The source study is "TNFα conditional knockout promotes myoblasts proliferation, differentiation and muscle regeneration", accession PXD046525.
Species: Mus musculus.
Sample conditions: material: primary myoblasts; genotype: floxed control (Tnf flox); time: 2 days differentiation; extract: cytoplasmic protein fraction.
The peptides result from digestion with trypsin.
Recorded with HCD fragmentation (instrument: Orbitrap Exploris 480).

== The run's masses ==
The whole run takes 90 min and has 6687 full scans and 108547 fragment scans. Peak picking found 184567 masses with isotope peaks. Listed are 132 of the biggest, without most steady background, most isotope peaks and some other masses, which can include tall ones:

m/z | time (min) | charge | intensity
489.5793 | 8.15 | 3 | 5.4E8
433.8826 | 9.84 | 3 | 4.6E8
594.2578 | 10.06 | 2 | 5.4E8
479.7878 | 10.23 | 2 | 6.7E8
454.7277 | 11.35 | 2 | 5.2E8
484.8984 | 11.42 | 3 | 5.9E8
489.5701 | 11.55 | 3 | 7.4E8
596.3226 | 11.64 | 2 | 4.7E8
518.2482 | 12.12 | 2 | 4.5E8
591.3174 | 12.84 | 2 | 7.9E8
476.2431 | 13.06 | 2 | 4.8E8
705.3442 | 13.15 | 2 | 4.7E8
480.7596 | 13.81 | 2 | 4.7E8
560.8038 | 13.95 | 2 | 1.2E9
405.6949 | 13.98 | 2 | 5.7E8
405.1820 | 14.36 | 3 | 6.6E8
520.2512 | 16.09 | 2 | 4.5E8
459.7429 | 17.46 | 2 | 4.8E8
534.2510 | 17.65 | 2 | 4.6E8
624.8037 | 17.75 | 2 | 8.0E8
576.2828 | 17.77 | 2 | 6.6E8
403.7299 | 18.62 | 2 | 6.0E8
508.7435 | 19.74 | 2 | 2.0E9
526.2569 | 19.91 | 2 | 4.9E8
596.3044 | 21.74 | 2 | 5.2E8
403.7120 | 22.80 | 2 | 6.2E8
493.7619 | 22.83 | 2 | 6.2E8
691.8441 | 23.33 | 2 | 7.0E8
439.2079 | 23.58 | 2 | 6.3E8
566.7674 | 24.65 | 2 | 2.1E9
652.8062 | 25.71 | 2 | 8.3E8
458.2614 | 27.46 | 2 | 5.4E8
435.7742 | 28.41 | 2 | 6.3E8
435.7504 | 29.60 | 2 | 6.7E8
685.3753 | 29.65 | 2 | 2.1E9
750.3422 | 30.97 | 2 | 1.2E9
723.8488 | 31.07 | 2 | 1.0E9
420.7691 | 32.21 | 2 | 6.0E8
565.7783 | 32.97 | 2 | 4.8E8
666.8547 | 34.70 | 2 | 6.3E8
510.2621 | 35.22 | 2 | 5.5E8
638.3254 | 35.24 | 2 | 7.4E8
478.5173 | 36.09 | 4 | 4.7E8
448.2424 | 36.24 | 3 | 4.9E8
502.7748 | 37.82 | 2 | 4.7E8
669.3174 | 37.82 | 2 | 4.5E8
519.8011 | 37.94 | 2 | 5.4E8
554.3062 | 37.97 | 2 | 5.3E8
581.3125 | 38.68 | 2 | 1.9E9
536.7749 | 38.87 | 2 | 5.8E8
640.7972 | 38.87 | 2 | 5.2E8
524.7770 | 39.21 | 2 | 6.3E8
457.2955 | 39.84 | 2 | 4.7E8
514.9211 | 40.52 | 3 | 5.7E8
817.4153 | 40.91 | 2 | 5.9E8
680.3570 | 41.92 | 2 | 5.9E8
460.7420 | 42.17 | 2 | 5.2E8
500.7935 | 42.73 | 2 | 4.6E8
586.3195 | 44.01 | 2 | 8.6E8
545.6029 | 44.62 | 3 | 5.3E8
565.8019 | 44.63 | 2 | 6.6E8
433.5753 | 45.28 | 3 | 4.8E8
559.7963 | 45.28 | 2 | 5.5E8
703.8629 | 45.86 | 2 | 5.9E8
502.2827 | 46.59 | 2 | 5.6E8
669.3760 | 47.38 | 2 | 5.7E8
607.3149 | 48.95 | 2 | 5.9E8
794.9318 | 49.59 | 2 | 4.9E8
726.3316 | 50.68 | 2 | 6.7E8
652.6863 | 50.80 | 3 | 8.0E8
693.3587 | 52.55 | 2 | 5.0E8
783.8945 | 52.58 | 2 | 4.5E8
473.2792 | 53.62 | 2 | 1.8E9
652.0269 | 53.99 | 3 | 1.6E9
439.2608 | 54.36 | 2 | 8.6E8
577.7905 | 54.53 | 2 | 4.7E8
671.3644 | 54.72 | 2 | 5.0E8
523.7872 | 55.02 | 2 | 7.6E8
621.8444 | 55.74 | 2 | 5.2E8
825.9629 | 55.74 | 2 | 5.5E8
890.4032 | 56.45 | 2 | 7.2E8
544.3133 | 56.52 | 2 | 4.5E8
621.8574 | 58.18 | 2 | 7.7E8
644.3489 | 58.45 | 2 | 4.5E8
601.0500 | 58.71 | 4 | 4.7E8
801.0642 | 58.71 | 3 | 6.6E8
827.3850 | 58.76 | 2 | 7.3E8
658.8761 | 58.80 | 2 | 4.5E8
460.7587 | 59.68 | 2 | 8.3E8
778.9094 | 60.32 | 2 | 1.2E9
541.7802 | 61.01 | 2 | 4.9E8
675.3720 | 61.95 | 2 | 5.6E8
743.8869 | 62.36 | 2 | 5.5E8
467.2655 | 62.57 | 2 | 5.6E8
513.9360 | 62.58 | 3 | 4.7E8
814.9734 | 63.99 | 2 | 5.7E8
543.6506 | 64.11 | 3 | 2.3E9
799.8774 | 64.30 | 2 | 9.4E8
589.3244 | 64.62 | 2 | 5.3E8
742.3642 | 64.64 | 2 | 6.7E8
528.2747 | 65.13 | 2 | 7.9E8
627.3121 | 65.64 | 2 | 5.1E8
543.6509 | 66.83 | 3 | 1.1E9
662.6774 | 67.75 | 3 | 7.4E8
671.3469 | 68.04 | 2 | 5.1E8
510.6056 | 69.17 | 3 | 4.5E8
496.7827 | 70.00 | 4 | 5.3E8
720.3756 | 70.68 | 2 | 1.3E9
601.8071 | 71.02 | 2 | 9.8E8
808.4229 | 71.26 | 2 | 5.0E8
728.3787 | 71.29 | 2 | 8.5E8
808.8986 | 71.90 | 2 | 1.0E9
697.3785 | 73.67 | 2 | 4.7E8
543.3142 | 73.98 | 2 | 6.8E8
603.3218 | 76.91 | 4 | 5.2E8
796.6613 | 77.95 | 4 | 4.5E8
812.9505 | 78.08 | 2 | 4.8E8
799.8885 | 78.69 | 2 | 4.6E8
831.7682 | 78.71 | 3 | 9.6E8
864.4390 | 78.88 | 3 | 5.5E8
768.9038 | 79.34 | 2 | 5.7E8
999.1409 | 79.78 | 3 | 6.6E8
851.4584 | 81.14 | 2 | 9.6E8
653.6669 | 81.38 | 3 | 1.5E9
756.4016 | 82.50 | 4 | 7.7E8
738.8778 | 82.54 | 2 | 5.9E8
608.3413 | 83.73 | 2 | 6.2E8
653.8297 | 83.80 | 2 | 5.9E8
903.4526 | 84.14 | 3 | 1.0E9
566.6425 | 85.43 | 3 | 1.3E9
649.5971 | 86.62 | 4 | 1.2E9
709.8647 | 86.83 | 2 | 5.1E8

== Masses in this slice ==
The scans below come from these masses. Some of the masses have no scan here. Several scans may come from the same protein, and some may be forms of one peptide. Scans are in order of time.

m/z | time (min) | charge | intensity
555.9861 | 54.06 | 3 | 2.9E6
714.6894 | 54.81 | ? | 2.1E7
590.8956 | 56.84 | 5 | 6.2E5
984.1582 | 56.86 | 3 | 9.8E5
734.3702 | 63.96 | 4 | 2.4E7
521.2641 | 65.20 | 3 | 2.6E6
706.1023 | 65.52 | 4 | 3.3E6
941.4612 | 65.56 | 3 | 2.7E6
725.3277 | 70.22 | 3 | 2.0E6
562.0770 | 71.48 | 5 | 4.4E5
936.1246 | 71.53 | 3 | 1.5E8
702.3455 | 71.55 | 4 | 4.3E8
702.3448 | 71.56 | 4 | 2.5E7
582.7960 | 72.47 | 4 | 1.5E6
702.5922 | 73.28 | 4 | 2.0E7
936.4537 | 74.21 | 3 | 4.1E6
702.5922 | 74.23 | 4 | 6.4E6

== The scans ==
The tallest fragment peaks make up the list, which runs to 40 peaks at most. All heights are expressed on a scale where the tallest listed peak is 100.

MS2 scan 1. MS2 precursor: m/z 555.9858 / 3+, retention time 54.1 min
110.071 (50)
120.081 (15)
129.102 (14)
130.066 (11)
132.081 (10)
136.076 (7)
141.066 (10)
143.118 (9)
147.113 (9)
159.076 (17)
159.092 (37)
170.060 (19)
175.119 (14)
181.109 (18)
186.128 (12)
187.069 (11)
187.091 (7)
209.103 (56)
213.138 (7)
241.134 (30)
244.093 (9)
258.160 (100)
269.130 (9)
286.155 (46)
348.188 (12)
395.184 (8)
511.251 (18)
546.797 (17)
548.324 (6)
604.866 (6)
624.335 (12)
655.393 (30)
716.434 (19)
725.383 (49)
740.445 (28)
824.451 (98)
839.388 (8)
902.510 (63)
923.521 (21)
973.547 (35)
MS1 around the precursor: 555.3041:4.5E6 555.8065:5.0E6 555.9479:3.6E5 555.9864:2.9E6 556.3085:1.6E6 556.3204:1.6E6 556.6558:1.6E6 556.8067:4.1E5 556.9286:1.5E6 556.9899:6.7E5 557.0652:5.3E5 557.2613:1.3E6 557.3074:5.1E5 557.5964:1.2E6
Putative peptide: GEGITIFRPLHLANK, probable, 85%; alternatively other, outside chance, 15%
Protein: Protein disulfide-isomerase A3 (Pdia3, P27773)
Assigned peaks: y1 = 147.11, y9(2+) = 548.32, y10(2+) = 604.87, y11(2+) = 655.39, y13(2+) = 740.45, b2 = 187.07, b3 = 244.09, y1-18 = 129.10, a2 = 159.08, imm. H = 110.07, imm. F = 120.08

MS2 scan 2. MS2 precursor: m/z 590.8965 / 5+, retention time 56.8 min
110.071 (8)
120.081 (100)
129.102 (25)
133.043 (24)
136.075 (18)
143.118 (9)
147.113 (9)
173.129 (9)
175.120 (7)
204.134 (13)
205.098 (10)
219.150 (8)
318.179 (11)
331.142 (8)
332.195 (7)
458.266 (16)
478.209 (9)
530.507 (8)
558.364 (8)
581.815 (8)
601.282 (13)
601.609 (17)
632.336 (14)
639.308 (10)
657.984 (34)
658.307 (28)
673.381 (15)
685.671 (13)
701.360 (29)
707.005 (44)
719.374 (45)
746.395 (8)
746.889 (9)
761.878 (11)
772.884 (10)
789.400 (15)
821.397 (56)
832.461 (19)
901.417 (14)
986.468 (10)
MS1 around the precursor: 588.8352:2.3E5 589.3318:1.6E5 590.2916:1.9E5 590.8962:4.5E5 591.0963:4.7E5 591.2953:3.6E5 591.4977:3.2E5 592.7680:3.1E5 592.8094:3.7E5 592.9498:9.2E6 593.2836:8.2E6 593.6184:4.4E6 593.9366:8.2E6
Putative peptide: KFIQDSIFGLC(+57.02)PHM(+15.99)TEDNKDLIQGK, secure, 99%
Protein: Protein disulfide-isomerase A3 (Pdia3, P27773)
Assigned peaks: y1 = 147.11, y2 = 204.13, y3 = 332.20, y5 = 558.36, y6 = 673.38, y8(2+) = 458.27, y13(2+) = 772.88, y14(2+) = 821.40, y15(2+) = 901.42, y15(3+) = 601.28, y17(2+) = 986.47, y17(3+) = 657.98, y18(3+) = 707.01, b5 = 632.34, b6 = 719.37, b7 = 832.46, y1-18 = 129.10, y14-64(2+) = 789.40, b6-18 = 701.36, int FG = 205.10, int IFG = 318.18, int GLC(+57.02) = 331.14, imm. H = 110.07, imm. F = 120.08, imm. C(cam) = 133.04

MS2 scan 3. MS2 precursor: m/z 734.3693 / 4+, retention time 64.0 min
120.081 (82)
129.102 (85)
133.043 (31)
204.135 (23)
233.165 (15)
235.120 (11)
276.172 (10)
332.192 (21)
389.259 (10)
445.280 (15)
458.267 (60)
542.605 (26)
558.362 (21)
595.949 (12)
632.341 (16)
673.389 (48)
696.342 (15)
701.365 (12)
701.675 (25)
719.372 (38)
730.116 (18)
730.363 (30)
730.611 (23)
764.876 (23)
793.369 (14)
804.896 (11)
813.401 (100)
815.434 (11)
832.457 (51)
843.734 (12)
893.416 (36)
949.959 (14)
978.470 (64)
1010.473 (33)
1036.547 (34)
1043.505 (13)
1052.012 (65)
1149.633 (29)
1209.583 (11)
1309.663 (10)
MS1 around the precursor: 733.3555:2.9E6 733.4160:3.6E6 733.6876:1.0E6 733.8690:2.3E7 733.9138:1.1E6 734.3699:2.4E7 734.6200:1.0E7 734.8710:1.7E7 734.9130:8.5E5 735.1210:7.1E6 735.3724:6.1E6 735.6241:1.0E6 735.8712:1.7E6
Compared with scan 2, the neutral mass is about 16.00 Da lighter. Recurring here: that scan's b5, b6, b7, y2, y3, y5, y6 and y8(2+). Moved by the same mass, divided by the ion's charge: scan 2's y13(2+) to 764.88, y14(2+) to 813.40, y15(2+) to 893.42, y15(3+) to 595.95, y17(2+) to 978.47.
Putative peptide: KFIQDSIFGLC(+57.02)PHMTEDNKDLIQGK, secure, 99%
Protein: Protein disulfide-isomerase A3 (Pdia3, P27773)
Assigned peaks: y2 = 204.14, y3 = 332.19, y4 = 445.28, y5 = 558.36, y6 = 673.39, y8(2+) = 458.27, y12(2+) = 696.34, y13(2+) = 764.88, y14(2+) = 813.40, y14(3+) = 542.61, y15(2+) = 893.42, y15(3+) = 595.95, y16(2+) = 949.96, y17(2+) = 978.47, y18(2+) = 1052.01, y18(3+) = 701.68, y21(2+) = 1209.58, b2 = 276.17, b3 = 389.26, b5 = 632.34, b6 = 719.37, b7 = 832.46, b9 = 1036.55, b10 = 1149.63, b11 = 1309.66, b17(2+) = 1010.47, y1-18 = 129.10, y14-17(2+) = 804.90, b6-18 = 701.37, b7-17 = 815.43, precursor-17(4+) = 730.12, int PH = 235.12, imm. F = 120.08, imm. C(cam) = 133.04, precursor-17(4+) isotope = 730.36, precursor-17(4+) 2nd isotope = 730.61

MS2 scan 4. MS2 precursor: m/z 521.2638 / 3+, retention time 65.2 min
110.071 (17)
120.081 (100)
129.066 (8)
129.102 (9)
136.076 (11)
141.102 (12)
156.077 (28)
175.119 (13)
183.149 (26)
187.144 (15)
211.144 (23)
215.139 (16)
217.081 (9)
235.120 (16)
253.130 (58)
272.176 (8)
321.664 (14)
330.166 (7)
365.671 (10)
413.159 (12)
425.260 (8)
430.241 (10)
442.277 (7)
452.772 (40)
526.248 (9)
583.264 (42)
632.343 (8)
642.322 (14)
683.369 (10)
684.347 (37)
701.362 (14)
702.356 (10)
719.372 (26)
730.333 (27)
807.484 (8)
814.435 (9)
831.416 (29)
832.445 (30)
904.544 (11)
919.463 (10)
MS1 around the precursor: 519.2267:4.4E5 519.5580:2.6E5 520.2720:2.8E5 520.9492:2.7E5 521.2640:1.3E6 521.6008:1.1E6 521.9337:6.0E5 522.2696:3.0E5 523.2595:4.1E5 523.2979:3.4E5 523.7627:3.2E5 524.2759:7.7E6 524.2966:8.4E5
Compared with scan 3, the neutral mass is about 1372.68 Da lighter. Shared peaks include that scan's b5, b6 and b7. Moved by the same mass, divided by the ion's charge: scan 3's y18(2+) to 365.67 (y6(2+) here).
Putative peptide: KFIQDSIFGLC(+57.02)PH, probable, 90%
Protein: Protein disulfide-isomerase A3 (Pdia3, P27773)
Assigned peaks: y1 = 156.08, y2 = 253.13, y3 = 413.16, y4 = 526.25, y5 = 583.26, y6 = 730.33, y6(2+) = 365.67, b5 = 632.34, b6 = 719.37, b7 = 832.45, y2-18 = 235.12, b6-18 = 701.36, b6-17 = 702.36, b7-18 = 814.44, imm. H = 110.07, imm. F = 120.08

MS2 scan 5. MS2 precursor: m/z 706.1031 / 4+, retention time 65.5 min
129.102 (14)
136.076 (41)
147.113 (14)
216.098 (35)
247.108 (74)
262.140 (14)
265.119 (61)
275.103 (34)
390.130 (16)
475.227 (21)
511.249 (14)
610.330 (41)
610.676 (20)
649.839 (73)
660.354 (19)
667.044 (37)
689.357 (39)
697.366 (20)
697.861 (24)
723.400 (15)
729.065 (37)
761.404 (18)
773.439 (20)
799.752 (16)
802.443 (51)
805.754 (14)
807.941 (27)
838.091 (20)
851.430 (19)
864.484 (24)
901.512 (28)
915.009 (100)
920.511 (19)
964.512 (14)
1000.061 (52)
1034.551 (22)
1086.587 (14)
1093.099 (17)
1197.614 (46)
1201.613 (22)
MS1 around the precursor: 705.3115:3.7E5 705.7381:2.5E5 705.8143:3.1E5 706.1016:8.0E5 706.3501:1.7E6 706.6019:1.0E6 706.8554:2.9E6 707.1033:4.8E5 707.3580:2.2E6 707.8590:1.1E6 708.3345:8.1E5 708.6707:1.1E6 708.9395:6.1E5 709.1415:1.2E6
Putative peptide: EYDDNGEGITIFRPLHLANKFEDK, probable, 90%
Protein: Protein disulfide-isomerase A3 (Pdia3, P27773)
Assigned peaks: y1 = 147.11, y2 = 262.14, y7 = 851.43, y8 = 964.51, y13(2+) = 807.94, y14(2+) = 864.48, y15(2+) = 915.01, y17(2+) = 1000.06, y17(3+) = 667.04, y19(2+) = 1093.10, y19(3+) = 729.07, y1-18 = 129.10, b2-18 = 275.10, b3-18 = 390.13, a2 = 265.12, imm. Y = 136.08
Probably co-isolated: SQYNFIADVVEK [z=2] - b2 = 216.10, y6 = 660.35, y7 = 773.44, y8 = 920.51, y9 = 1034.55, y10 = 1197.61

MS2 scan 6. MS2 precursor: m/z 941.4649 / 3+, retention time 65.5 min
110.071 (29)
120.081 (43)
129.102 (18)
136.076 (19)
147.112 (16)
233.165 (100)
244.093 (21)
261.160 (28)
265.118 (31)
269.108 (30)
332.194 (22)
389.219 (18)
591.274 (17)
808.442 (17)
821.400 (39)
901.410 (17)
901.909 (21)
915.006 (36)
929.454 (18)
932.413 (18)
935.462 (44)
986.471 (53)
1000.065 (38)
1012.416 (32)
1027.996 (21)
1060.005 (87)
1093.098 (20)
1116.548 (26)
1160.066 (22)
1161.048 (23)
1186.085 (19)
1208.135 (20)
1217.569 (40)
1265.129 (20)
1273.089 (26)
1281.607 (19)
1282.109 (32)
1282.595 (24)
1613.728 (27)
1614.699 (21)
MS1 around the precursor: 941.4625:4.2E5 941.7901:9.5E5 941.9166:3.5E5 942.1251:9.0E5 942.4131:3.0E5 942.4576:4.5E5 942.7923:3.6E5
Relative to scan 2, this peptide measures about 128.07 Da lighter. The peaks in common include scan 2's y1, y3, y14(2+), y15(2+) and y17(2+).
Putative peptide: FIQDSIFGLC(+57.02)PHM(+15.99)TEDNKDLIQGK, probable, 90%
Protein: Protein disulfide-isomerase A3 (Pdia3, P27773)
Assigned peaks: y1 = 147.11, y3 = 332.19, y14(2+) = 821.40, y15(2+) = 901.41, y17(2+) = 986.47, y18(2+) = 1060.01, y19(2+) = 1116.55, y20(2+) = 1160.07, y21(2+) = 1217.57, y22(2+) = 1281.61, b2 = 261.16, b3 = 389.22, b5 = 591.27, y1-18 = 129.10, y22-17(2+) = 1273.09, a2 = 233.17, precursor-18(3+) = 935.46, int QD = 244.09, imm. H = 110.07, imm. F = 120.08, y15(2+) isotope = 901.91, y22(2+) isotope = 1282.11

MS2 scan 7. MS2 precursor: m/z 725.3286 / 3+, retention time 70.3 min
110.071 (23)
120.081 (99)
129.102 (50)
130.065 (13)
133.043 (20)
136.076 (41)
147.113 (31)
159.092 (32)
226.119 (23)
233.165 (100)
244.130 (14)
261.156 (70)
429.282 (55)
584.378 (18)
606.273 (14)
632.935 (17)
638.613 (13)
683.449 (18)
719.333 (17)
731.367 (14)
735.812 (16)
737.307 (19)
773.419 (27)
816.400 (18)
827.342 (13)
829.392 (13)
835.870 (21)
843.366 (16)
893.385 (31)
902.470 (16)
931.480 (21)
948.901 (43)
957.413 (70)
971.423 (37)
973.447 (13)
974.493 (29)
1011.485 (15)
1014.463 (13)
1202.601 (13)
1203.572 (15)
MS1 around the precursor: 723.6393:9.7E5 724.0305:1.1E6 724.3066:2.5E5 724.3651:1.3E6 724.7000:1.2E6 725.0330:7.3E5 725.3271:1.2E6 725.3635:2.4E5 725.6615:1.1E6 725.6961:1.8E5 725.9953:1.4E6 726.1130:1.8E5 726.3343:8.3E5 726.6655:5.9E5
Putative peptide: no peptide assigned

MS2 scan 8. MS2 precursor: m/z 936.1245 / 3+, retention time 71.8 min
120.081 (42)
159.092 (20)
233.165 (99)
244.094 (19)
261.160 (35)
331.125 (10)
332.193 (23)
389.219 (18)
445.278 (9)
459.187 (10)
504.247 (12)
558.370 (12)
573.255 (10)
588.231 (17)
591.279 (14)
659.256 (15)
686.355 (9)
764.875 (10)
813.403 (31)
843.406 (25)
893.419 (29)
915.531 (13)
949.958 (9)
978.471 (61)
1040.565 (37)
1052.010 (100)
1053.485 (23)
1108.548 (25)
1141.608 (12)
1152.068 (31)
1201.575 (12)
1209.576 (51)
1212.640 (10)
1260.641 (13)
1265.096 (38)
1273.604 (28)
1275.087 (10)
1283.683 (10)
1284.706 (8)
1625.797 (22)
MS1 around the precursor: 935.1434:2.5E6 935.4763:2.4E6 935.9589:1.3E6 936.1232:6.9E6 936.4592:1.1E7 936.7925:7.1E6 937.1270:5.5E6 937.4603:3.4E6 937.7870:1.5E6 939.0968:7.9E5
Relative to scan 6, the neutral mass is about 16.02 Da lighter. Shared peaks include scan 6's b2, b3, b5 and y3. Moved by the same mass, divided by the ion's charge: that scan's y14(2+) to 813.40, y15(2+) to 893.42, y17(2+) to 978.47, y18(2+) to 1052.01, y19(2+) to 1108.55.
Putative peptide: FIQDSIFGLC(+57.02)PHMTEDNKDLIQGK, secure, 99%
Protein: Protein disulfide-isomerase A3 (Pdia3, P27773)
Assigned peaks: y3 = 332.19, y4 = 445.28, y8 = 915.53, y11 = 1260.64, y13(2+) = 764.88, y14 = 1625.80, y14(2+) = 813.40, y15(2+) = 893.42, y16(2+) = 949.96, y17(2+) = 978.47, y18(2+) = 1052.01, y19(2+) = 1108.55, y20(2+) = 1152.07, y21(2+) = 1209.58, y22(2+) = 1273.60, b2 = 261.16, b3 = 389.22, b4 = 504.25, b5 = 591.28, y22-17(2+) = 1265.10, b6-18 = 686.36, a2 = 233.17, int QD = 244.09, int QDS = 331.13, imm. F = 120.08

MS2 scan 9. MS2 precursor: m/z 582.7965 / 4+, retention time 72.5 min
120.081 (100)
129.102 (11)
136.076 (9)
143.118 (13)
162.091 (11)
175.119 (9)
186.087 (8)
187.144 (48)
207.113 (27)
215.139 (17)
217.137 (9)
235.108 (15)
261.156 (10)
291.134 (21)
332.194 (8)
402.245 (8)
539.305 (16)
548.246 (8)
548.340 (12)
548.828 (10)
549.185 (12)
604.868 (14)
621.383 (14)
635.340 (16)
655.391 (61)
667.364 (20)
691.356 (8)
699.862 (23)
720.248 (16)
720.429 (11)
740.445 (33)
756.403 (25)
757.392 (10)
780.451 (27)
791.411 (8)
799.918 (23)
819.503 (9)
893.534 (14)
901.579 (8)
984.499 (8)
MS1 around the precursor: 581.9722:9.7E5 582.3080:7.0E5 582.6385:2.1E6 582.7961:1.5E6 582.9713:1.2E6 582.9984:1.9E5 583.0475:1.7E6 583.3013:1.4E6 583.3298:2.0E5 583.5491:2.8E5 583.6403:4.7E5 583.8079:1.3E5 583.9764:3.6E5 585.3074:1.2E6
Putative peptide: (+26.02)-EYDDNGEGITIFRPLHLANK, uncertain, 40%; alternatively other, uncertain, 60%
Protein: Protein disulfide-isomerase A3 (Pdia3, P27773), if the peptide is right
Assigned peaks: y2 = 261.16, y3 = 332.19, y10(2+) = 604.87, y11(2+) = 655.39, y13(2+) = 740.45, b4 = 549.19, b6 = 720.25, y1-18 = 129.10, a2 = 291.13, imm. F = 120.08, imm. Y = 136.08

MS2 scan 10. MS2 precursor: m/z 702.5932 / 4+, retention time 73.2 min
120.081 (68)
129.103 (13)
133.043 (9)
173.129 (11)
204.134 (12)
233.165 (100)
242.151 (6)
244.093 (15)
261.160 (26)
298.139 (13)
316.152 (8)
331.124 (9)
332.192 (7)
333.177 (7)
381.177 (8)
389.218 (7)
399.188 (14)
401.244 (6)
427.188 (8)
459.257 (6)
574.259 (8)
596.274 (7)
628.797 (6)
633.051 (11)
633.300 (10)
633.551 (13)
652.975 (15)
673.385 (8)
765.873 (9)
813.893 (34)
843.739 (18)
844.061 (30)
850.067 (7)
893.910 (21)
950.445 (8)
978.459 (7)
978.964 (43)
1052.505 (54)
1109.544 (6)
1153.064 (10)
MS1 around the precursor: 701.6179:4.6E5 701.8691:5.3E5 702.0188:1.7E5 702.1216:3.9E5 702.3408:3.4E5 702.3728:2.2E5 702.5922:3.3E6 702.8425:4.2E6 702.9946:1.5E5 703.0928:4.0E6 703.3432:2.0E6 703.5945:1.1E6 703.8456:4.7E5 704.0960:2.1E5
Relative to scan 8, the neutral mass is about 0.99 Da heavier. Shared peaks include scan 8's b2, b3 and y3. Shifted by that mass, divided by the ion's charge: scan 8's y14(2+) to 813.89, y15(2+) to 893.91, y16(2+) to 950.45, y17(2+) to 978.96, y18(2+) to 1052.51.
Putative peptide: FIQDSIFGLC(+57.02)PHMTEDN(+0.98)KDLIQGK, favoured, 80%; alternatively other, outside chance, 20%
Protein: Protein disulfide-isomerase A3 (Pdia3, P27773), if the peptide is right
Assigned peaks: y2 = 204.13, y3 = 332.19, y6 = 673.39, y7(2+) = 401.24, y14(2+) = 813.89, y15(2+) = 893.91, y15(3+) = 596.27, y16(2+) = 950.45, y17(2+) = 978.96, y17(3+) = 652.98, y18(2+) = 1052.51, b2 = 261.16, b3 = 389.22, y1-18 = 129.10, b5-17 = 574.26, a2 = 233.17, int IQ = 242.15, int QD = 244.09, int DSI-18 = 298.14, int DSI = 316.15, int QDS = 331.12, imm. F = 120.08, imm. C(cam) = 133.04

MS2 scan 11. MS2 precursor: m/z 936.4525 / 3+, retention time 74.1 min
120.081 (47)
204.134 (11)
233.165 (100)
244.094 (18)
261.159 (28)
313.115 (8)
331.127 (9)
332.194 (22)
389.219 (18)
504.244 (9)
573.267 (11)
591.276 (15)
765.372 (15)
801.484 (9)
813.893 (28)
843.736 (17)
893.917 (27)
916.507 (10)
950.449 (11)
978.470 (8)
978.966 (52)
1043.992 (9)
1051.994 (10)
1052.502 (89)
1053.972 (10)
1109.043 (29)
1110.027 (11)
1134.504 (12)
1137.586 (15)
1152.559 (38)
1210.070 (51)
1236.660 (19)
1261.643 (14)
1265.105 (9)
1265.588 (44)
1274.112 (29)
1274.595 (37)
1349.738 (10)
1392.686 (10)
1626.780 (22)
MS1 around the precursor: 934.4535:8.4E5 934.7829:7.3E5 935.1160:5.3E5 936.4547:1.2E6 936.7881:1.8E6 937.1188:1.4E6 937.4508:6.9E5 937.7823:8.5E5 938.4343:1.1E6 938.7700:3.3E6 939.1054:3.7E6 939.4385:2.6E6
Relative to scan 8, this peptide measures about 0.98 Da heavier. Shared peaks include scan 8's b2, b3, b4, b5 and y3. Moved by the same mass, divided by the ion's charge: scan 8's y8 to 916.51, y11 to 1261.64, y13(2+) to 765.37, y14 to 1626.78, y14(2+) to 813.89.
Putative peptide: FIQDSIFGLC(+57.02)PHMTEDN(+0.98)KDLIQGK, secure, 98%
Protein: Protein disulfide-isomerase A3 (Pdia3, P27773)
Assigned peaks: y2 = 204.13, y3 = 332.19, y7 = 801.48, y8 = 916.51, y11 = 1261.64, y12 = 1392.69, y13(2+) = 765.37, y14 = 1626.78, y14(2+) = 813.89, y15(2+) = 893.92, y16(2+) = 950.45, y17(2+) = 978.97, y18(2+) = 1052.50, y19(2+) = 1109.04, y20(2+) = 1152.56, y21(2+) = 1210.07, y22(2+) = 1274.11, b2 = 261.16, b3 = 389.22, b4 = 504.24, b5 = 591.28, y18-17(2+) = 1043.99, y22-18(2+) = 1265.11, y22-17(2+) = 1265.59, b5-18 = 573.27, a2 = 233.17, int QD = 244.09, int QDS-18 = 313.12, int QDS = 331.13, imm. F = 120.08

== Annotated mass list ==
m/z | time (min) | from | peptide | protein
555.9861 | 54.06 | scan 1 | GEGITIFRPLHLANK | Pdia3
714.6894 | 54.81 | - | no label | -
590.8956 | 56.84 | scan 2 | KFIQDSIFGLC(+57.02)PHM(+15.99)TEDNKDLIQGK | Pdia3
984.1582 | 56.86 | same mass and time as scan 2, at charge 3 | KFIQDSIFGLC(+57.02)PHM(+15.99)TEDNKDLIQGK | Pdia3
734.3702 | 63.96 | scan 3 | KFIQDSIFGLC(+57.02)PHMTEDNKDLIQGK | Pdia3
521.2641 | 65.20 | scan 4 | KFIQDSIFGLC(+57.02)PH | Pdia3
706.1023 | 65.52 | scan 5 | EYDDNGEGITIFRPLHLANKFEDK | Pdia3
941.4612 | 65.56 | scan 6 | FIQDSIFGLC(+57.02)PHM(+15.99)TEDNKDLIQGK | Pdia3
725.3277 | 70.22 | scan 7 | no label | -
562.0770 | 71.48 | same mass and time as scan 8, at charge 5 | FIQDSIFGLC(+57.02)PHMTEDNKDLIQGK | Pdia3
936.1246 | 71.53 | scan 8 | FIQDSIFGLC(+57.02)PHMTEDNKDLIQGK | Pdia3
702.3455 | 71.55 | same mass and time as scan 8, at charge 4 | FIQDSIFGLC(+57.02)PHMTEDNKDLIQGK | Pdia3
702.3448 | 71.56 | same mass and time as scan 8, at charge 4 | FIQDSIFGLC(+57.02)PHMTEDNKDLIQGK | Pdia3
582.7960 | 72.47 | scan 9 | (+26.02)-EYDDNGEGITIFRPLHLANK (only a guess) | Pdia3, if the peptide is right
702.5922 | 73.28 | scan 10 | FIQDSIFGLC(+57.02)PHMTEDN(+0.98)KDLIQGK (uncertain) | Pdia3, if the peptide is right
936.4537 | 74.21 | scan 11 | FIQDSIFGLC(+57.02)PHMTEDN(+0.98)KDLIQGK | Pdia3
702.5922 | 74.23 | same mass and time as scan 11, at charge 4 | FIQDSIFGLC(+57.02)PHMTEDN(+0.98)KDLIQGK | Pdia3

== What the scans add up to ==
- Scans 1, 2, 3, 4, 5, 6, 8 and 11: 5 peptides of Protein disulfide-isomerase A3 (Pdia3, P27773). These scans cover residues 195-218 and 234-258 of its 505 residues. Scans 9 and 10 may belong here too.